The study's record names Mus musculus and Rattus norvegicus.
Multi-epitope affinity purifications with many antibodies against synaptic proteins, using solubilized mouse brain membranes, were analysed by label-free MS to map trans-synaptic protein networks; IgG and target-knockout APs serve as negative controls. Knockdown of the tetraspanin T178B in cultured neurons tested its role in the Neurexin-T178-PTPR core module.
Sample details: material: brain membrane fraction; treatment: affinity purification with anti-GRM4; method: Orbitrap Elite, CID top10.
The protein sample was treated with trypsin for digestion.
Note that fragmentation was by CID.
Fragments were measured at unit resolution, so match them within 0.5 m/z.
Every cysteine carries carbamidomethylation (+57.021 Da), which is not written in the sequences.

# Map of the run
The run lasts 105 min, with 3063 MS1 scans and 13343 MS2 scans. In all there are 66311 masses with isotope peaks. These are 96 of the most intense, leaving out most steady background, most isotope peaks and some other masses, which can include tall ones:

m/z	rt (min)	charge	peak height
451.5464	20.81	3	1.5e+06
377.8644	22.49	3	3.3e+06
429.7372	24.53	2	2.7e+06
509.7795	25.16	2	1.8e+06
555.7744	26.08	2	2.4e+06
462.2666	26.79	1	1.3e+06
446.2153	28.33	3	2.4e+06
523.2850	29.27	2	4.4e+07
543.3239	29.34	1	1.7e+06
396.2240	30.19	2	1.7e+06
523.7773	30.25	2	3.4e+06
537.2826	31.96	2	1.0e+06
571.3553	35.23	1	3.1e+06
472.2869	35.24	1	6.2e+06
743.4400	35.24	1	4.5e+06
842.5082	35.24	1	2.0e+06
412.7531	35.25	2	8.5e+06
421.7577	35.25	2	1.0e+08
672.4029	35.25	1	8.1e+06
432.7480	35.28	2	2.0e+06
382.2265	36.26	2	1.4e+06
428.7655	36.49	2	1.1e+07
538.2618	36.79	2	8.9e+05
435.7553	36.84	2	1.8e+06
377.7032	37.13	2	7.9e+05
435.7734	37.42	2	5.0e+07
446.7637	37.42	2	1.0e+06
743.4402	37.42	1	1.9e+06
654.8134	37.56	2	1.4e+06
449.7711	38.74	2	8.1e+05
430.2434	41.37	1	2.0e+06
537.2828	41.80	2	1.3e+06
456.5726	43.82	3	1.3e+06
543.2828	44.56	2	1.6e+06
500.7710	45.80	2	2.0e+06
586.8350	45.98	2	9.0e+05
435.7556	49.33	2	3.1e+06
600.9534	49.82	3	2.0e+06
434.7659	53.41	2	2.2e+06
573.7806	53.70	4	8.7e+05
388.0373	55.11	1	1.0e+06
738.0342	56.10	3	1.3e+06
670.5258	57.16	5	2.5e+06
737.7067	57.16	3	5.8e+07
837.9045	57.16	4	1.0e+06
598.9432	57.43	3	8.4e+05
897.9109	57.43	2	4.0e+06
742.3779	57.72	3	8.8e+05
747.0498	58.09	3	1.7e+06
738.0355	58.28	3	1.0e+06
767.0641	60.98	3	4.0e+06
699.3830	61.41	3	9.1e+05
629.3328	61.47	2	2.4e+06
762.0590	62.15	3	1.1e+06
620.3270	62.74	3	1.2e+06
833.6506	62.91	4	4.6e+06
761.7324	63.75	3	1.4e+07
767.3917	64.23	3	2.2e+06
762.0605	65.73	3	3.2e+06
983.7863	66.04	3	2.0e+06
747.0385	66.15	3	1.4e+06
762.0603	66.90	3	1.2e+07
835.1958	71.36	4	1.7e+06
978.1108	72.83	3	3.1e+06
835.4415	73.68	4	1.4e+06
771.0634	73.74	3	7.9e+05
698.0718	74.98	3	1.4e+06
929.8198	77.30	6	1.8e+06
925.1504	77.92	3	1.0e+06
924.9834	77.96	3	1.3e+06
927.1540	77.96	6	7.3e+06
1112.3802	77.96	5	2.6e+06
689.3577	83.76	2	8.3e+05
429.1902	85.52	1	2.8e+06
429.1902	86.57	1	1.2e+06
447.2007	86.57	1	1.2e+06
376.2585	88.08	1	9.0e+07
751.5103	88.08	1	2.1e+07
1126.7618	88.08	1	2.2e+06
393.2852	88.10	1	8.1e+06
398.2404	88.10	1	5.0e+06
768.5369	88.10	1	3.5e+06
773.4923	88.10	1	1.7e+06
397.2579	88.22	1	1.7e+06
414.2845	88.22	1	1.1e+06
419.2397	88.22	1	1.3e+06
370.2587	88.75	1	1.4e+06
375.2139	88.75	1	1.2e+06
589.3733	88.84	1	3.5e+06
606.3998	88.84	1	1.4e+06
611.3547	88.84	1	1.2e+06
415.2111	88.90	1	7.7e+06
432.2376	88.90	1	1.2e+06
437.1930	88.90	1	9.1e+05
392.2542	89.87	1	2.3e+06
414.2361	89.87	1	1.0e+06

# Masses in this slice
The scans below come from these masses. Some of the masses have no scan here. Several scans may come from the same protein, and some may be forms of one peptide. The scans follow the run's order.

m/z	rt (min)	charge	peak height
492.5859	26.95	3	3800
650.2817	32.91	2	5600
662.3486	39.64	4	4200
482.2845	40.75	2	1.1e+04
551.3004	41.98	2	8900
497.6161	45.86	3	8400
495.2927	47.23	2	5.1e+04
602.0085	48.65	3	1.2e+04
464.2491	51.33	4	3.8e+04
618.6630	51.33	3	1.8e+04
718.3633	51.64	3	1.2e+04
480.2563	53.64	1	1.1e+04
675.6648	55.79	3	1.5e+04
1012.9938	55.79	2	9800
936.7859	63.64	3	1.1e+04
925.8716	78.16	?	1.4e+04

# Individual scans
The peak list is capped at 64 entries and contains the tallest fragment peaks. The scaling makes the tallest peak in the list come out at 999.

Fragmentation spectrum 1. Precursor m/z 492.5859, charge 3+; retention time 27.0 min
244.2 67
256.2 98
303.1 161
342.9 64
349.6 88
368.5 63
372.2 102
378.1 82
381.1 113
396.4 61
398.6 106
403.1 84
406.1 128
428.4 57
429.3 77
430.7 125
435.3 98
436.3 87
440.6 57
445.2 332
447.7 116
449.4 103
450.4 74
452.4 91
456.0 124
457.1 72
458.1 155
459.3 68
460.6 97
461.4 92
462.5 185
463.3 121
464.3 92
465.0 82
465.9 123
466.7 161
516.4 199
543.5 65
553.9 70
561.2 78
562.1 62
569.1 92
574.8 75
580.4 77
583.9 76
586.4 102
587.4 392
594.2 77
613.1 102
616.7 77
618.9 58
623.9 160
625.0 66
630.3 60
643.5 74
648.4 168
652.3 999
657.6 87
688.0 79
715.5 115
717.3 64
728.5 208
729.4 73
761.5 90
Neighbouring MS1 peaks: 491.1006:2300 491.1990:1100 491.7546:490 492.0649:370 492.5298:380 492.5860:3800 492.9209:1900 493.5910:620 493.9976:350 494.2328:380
Leading candidate: N(+0.98)KSTESLQANVQR (secure, 98%)
Source protein: Large ribosomal subunit protein eL13 (Rpl13, P41123, Rattus norvegicus)
Fragment assignments: 244.2 = b2, 445.2 = b8^2+, 516.4 = y4, 587.4 = y5 or b11^2+, 648.4 = b6, 715.5 = y6, 761.5 = b7

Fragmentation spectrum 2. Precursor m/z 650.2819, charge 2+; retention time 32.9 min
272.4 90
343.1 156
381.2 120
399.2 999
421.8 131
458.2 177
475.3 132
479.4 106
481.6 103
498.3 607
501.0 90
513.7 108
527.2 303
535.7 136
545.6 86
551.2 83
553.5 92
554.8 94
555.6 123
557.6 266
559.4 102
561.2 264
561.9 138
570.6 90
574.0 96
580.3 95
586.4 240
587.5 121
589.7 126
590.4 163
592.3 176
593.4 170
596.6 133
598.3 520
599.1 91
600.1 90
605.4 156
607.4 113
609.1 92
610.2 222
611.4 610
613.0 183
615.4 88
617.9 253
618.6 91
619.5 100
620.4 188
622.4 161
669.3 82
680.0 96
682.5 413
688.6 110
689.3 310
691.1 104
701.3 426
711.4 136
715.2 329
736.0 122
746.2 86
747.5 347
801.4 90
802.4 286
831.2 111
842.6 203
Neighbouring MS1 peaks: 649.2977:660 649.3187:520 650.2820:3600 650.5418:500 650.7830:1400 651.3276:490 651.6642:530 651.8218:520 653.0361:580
Leading candidate: (-17.03)-QCADCALVSHR (secure, 99%)
Source protein: Zinc finger FYVE domain-containing protein 21 (Zfyve21, Q8VCM3, Mus musculus)
Fragment assignments: 343.1 = b3, 399.2 = y3, 458.2 = b4, 498.3 = y4, 611.4 = y5, 682.5 = y6, 689.3 = b6, 802.4 = b7, 842.6 = y7

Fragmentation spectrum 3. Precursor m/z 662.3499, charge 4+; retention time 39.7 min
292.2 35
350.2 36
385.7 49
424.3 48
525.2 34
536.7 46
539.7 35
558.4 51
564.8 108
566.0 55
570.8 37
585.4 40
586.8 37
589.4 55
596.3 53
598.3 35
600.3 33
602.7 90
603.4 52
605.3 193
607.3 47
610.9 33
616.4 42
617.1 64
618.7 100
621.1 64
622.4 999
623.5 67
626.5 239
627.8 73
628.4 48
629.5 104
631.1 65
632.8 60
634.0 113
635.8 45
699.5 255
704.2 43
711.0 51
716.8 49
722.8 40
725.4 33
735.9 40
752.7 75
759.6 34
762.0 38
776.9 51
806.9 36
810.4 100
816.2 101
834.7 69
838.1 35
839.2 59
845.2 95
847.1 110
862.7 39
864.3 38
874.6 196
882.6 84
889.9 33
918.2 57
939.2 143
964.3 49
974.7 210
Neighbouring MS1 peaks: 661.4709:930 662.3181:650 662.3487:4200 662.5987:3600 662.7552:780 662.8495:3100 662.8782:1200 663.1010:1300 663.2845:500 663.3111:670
Leading candidate: none found

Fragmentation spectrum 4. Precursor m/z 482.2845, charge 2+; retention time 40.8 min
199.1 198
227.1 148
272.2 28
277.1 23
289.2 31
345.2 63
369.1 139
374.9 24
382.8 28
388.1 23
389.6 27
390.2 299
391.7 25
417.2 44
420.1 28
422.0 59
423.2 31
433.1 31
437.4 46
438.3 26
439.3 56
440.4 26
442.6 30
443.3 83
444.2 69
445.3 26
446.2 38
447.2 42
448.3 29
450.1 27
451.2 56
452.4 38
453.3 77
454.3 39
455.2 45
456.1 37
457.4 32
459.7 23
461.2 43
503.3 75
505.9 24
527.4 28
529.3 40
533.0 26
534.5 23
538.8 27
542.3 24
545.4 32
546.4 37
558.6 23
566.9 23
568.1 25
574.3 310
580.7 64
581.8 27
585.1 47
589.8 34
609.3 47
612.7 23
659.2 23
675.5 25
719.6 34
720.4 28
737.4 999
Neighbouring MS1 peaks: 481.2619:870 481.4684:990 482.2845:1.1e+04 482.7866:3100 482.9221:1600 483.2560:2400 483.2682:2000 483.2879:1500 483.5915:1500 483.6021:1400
Leading candidate: LIYLATNR (secure, 98%)
Source protein: Immunoglobulin kappa variable like 7 (Igkvl7, F1M3Y4, Rattus norvegicus)
Fragment assignments: 199.1 = a2, 227.1 = b2, 289.2 = y2, 369.1 = y6^2+, 390.2 = y3 or b3, 443.3 = y4-18, 461.2 = y4, 503.3 = b4, 574.3 = y5, 675.5 = b6, 737.4 = y6

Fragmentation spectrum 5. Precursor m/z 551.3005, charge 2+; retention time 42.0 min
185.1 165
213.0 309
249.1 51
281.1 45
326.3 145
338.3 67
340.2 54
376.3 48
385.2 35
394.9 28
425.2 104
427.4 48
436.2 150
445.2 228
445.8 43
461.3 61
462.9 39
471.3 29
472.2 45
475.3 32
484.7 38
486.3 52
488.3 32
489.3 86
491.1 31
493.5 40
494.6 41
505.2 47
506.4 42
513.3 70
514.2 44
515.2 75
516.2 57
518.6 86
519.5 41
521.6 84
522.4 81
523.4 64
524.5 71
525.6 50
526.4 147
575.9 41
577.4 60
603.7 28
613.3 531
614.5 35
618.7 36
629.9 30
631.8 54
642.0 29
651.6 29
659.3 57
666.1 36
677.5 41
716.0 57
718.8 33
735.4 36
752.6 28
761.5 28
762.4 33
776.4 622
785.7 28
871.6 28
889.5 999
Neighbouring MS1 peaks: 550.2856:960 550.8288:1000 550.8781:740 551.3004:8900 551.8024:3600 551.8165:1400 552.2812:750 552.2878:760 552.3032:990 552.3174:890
Leading candidate: LVIYSTSYR (secure, 99%)
Source protein: Ig-like domain-containing protein (A0ABK0M4U1, Rattus norvegicus)
Fragment assignments: 185.1 = a2, 213.0 = b2, 326.3 = b3, 338.3 = y2, 425.2 = y3, 436.2 = y7-18^2+, 445.2 = y7^2+, 461.3 = a4, 471.3 = b4-18, 489.3 = b4, 526.4 = y4, 613.3 = y5, 659.3 = b6-18, 677.5 = b6, 776.4 = y6, 889.5 = y7

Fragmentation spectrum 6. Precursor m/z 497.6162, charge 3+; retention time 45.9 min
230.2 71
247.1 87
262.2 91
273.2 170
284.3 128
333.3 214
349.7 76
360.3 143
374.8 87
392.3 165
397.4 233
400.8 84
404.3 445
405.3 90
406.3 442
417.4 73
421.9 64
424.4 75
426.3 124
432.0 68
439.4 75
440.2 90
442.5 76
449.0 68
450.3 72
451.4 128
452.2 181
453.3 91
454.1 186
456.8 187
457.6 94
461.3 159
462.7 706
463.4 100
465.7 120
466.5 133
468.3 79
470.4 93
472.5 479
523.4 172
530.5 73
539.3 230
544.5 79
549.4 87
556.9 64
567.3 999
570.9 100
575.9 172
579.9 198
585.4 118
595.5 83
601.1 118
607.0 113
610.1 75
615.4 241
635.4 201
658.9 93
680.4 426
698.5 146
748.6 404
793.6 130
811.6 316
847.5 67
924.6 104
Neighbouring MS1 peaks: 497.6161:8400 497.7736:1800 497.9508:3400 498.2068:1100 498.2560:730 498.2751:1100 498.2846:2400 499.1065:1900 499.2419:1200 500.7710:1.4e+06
Leading candidate: SGKSPQLLIYAASR (secure, 99%)
Source protein: a variant or close relative of RCG53372 (rCG_53372, A6KN00, Rattus norvegicus)
Fragment assignments: 262.2 = y2, 273.2 = b3, 284.3 = y5^2+ or b6-18^2+, 333.3 = y3, 349.7 = b7^2+, 360.3 = b4, 397.4 = y7^2+ or b8-18^2+, 404.3 = y4, 405.3 = y4 M+1, 406.3 = b8^2+, 440.2 = b5-17, 454.1 = y8^2+ or b9-18^2+, 462.7 = b9^2+, 544.5 = b10^2+, 549.4 = y5-18, 567.3 = y5, 570.9 = b11-18^2+, 579.9 = b11^2+, 585.4 = b6, 610.1 = y11^2+, 615.4 = b12^2+, 658.9 = b13^2+, 680.4 = y6, 698.5 = b7, 793.6 = y7, 811.6 = b8, 924.6 = b9

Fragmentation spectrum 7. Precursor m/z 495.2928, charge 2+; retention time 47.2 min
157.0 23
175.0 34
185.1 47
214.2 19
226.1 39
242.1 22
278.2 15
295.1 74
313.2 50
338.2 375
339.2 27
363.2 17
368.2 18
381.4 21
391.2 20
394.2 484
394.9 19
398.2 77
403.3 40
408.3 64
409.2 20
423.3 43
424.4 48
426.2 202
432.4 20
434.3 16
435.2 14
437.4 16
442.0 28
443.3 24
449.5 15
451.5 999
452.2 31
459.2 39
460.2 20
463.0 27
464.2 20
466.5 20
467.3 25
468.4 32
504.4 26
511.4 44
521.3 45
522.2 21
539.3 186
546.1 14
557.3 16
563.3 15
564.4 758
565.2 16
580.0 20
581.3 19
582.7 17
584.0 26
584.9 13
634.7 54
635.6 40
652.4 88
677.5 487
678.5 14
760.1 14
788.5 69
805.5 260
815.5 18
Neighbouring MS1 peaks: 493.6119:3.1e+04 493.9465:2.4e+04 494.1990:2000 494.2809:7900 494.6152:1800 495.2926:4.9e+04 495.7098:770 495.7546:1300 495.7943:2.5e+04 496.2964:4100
Leading candidate: SPQILIYR (favoured, 75%); SPQLLIYR (outside chance, 25%)
Source protein: Ig-like domain-containing protein (ENSRNOG00000064061, A0A8I6ABH0, Rattus norvegicus)
Fragment assignments (first sequence): 175.0 = y1, 185.1 = b2, 295.1 = b3-18, 313.2 = b3, 338.2 = y2, 398.2 = a4, 403.3 = y6^2+, 408.3 = b4-18, 426.2 = b4, 451.5 = y3, 511.4 = a5, 521.3 = b5-18, 539.3 = b5, 564.4 = y4, 565.2 = y4 M+1, 652.4 = b6, 677.5 = y5, 678.5 = y5 M+1, 788.5 = y6-17, 805.5 = y6

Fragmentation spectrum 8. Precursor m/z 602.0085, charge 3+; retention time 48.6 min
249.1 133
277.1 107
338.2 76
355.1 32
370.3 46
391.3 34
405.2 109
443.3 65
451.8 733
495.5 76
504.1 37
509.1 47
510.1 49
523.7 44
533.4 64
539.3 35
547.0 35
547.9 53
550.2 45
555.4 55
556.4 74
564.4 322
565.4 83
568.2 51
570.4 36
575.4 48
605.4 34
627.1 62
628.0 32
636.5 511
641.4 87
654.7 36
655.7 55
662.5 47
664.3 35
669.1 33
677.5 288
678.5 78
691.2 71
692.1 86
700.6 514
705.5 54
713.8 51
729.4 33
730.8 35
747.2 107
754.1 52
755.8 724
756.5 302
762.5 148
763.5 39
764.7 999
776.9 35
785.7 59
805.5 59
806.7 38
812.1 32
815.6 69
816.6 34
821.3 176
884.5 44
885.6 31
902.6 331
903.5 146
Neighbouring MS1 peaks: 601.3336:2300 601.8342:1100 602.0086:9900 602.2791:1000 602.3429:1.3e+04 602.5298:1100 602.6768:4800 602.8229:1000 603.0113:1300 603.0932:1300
Leading candidate: YLQKPGQSPQLLIYR (secure, 99%)
Source protein: Ig-like domain-containing protein (ENSRNOG00000064061, A0A8I6ABH0, Rattus norvegicus)
Fragment assignments: 249.1 = a2, 277.1 = b2, 338.2 = y2, 405.2 = b3, 451.8 = y7^2+ or b8^2+, 533.4 = b4, 564.4 = y4, 565.4 = y4 M+1, 636.5 = y11^2+, 677.5 = y5, 678.5 = y5 M+1, 700.6 = y12^2+, 764.7 = y13^2+, 805.5 = y6, 806.7 = y6 M+1, 821.3 = y14^2+, 902.6 = y7, 903.5 = y7 M+1

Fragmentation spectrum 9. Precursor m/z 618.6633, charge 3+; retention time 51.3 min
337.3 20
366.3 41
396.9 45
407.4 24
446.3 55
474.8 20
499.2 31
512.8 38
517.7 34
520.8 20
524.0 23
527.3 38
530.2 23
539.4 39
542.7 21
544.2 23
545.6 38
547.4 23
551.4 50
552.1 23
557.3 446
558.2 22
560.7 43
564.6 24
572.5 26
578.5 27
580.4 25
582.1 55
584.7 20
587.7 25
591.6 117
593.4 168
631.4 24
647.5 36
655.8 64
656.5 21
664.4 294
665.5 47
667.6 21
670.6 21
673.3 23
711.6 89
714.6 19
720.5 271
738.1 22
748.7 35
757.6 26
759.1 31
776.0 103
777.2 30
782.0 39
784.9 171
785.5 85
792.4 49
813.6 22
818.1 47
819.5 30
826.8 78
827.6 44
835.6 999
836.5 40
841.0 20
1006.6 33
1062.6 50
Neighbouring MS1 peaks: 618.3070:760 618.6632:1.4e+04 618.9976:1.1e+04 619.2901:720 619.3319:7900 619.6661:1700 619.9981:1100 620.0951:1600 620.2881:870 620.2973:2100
Leading candidate: AITEEEKNFKAFASLR (secure, 99%)
Source protein: Large ribosomal subunit protein eL13 (Rpl13, P41123, Rattus norvegicus)
Fragment assignments: 446.3 = y4, 557.3 = y14^3+, 591.6 = y10^2+, 593.4 = y5, 631.4 = b11^2+, 664.4 = y6, 665.5 = y6 M+1, 673.3 = b6, 711.6 = y12-18^2+, 720.5 = y12^2+, 776.0 = y13-18^2+, 784.9 = y13^2+, 835.6 = y14^2+, 1062.6 = b9

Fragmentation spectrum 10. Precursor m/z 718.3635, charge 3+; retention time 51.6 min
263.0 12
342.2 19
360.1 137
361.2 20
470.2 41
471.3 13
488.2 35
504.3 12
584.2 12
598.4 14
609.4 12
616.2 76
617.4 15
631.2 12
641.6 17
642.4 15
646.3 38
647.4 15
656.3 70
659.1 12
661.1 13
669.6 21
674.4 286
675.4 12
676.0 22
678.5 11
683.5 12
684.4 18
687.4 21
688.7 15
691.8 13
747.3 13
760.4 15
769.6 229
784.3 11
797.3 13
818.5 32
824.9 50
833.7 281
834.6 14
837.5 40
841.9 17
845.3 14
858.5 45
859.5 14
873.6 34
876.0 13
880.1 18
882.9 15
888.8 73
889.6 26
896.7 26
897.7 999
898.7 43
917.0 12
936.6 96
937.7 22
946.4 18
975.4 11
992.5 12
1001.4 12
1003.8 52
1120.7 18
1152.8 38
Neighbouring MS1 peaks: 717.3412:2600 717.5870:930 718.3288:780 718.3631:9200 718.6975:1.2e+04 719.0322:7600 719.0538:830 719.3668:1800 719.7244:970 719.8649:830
Leading candidate: KFLDGIYVSEKGTVQQPDE (secure, 99%)
Source protein: Large ribosomal subunit protein uL6 (Rpl9, P17077, Rattus norvegicus)
Fragment assignments: 360.1 = y3, 470.2 = y4-18, 471.3 = y4-18 M+1, 488.2 = y4, 616.2 = y5, 617.4 = y5 M+1, 656.3 = b6-18, 674.4 = b6, 675.4 = b6 M+1, 769.6 = b14^2+, 833.7 = b15^2+, 837.5 = b7, 873.6 = y8, 897.7 = b16^2+, 936.6 = b8, 937.7 = b8 M+1

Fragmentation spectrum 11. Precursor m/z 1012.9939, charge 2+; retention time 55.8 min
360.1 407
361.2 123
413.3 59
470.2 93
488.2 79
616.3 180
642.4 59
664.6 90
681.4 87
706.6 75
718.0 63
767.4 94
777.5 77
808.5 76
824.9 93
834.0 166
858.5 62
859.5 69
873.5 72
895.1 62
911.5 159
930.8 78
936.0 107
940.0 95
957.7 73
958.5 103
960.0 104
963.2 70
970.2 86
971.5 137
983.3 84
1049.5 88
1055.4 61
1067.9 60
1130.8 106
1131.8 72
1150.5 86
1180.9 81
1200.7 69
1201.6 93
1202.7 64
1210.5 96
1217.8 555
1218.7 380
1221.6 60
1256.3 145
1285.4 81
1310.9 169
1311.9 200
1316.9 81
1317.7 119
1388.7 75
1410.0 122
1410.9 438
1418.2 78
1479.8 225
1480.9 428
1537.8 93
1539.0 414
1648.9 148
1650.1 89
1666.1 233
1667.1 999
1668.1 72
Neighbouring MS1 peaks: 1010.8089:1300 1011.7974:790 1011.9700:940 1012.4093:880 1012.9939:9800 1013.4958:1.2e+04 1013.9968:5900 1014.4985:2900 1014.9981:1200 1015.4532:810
Compared with scan 10, this peptide measures about 128.10 Da lighter. Recurring here: that scan's y3, y4, y5 and y8. Moved by the same mass: scan 10's b8 to 808.5 (b7 here).
Leading candidate: FLDGIYVSEKGTVQQPDE (secure, 99%)
Source protein: Large ribosomal subunit protein uL6 (Rpl9, P17077, Rattus norvegicus)
Fragment assignments: 360.1 = y3, 361.2 = y3 M+1, 470.2 = y4-18, 488.2 = y4, 616.3 = y5, 808.5 = b7, 873.5 = y8, 1130.8 = y10, 1131.8 = y10 M+1, 1200.7 = y11-17, 1217.8 = y11, 1218.7 = y11 M+1, 1310.9 = b12, 1316.9 = y12, 1410.0 = b13, 1479.8 = y13, 1537.8 = b14, 1648.9 = b15-17, 1666.1 = b15

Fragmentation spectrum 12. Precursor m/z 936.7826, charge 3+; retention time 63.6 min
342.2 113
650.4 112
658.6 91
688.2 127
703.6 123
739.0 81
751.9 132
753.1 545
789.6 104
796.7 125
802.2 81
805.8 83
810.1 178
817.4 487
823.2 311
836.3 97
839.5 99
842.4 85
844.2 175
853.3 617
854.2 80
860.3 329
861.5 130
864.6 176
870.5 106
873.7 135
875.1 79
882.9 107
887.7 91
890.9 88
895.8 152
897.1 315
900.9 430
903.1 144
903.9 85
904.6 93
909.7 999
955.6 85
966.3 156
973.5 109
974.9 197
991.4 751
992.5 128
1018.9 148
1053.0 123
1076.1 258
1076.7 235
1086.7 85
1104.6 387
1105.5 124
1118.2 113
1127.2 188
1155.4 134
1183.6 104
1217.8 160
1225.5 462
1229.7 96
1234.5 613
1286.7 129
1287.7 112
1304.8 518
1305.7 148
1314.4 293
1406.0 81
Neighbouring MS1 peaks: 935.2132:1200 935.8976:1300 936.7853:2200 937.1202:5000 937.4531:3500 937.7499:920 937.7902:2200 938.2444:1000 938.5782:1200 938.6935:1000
Leading candidate: TVDKSTGKPTLYNVSLIMSDTGGTCY (secure, 99%)
Source protein: Immunoglobulin heavy constant mu (Ighm, P01872, Mus musculus)
Fragment assignments: 342.2 = y2, 658.6 = y6, 703.6 = b13^2+, 753.1 = b14^2+, 789.6 = b23^3+ or a8, 796.7 = b15^2+, 817.4 = b8, 823.2 = b24^3+, 842.4 = y8-18, 844.2 = b16-18^2+, 853.3 = b16^2+, 860.3 = y8, 861.5 = y8 M+1, 909.7 = b17^2+, 966.3 = b18-18^2+, 991.4 = y9, 992.5 = y9 M+1, 1018.9 = b19^2+, 1076.1 = b20^2+, 1104.6 = y10, 1105.5 = y10 M+1, 1155.4 = b22^2+, 1217.8 = y11, 1234.5 = b24^2+, 1286.7 = y12-18, 1287.7 = y12-18 M+1, 1304.8 = y24^2+ or y12, 1314.4 = b25^2+, 1406.0 = b13

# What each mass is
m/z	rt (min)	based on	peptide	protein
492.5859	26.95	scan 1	N(+0.98)KSTESLQANVQR	Rpl13
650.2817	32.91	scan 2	(-17.03)-QCADCALVSHR	Zfyve21
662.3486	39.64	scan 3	unassigned	-
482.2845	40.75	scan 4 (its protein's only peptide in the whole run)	LIYLATNR	Igkvl7 (rests on one peptide)
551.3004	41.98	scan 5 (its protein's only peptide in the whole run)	LVIYSTSYR	Ig-like domain-containing protein (A0ABK0M4U1) (rests on one peptide)
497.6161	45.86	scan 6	SGKSPQLLIYAASR	a variant or close relative of RCG53372 (A6KN00)
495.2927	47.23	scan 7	SPQILIYR (I or L uncertain)	Ig-like domain-containing protein (A0A8I6ABH0)
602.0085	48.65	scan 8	YLQKPGQSPQLLIYR	Ig-like domain-containing protein (A0A8I6ABH0)
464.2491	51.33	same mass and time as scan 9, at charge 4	AITEEEKNFKAFASLR	Rpl13
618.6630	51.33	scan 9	AITEEEKNFKAFASLR	Rpl13
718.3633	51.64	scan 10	KFLDGIYVSEKGTVQQPDE	Rpl9
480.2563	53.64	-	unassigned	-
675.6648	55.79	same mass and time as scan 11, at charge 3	FLDGIYVSEKGTVQQPDE	Rpl9
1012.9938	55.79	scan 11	FLDGIYVSEKGTVQQPDE	Rpl9
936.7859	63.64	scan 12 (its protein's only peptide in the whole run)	TVDKSTGKPTLYNVSLIMSDTGGTCY	Ighm (rests on one peptide)
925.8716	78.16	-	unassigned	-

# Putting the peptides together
- Scans 1 and 9: 2 peptides of Large ribosomal subunit protein eL13 (Rpl13, P41123, Rattus norvegicus). These scans cover residues 104-116 and 168-183 of its 211 residues.
- Scans 7 and 8: 2 peptides of Ig-like domain-containing protein (ENSRNOG00000064061, A0A8I6ABH0, Rattus norvegicus). These scans cover residues 60-74 of its 149 residues.
- Scans 10 and 11: 2 peptides of Large ribosomal subunit protein uL6 (Rpl9, P17077, Rattus norvegicus). These scans cover residues 174-192 of its 192 residues.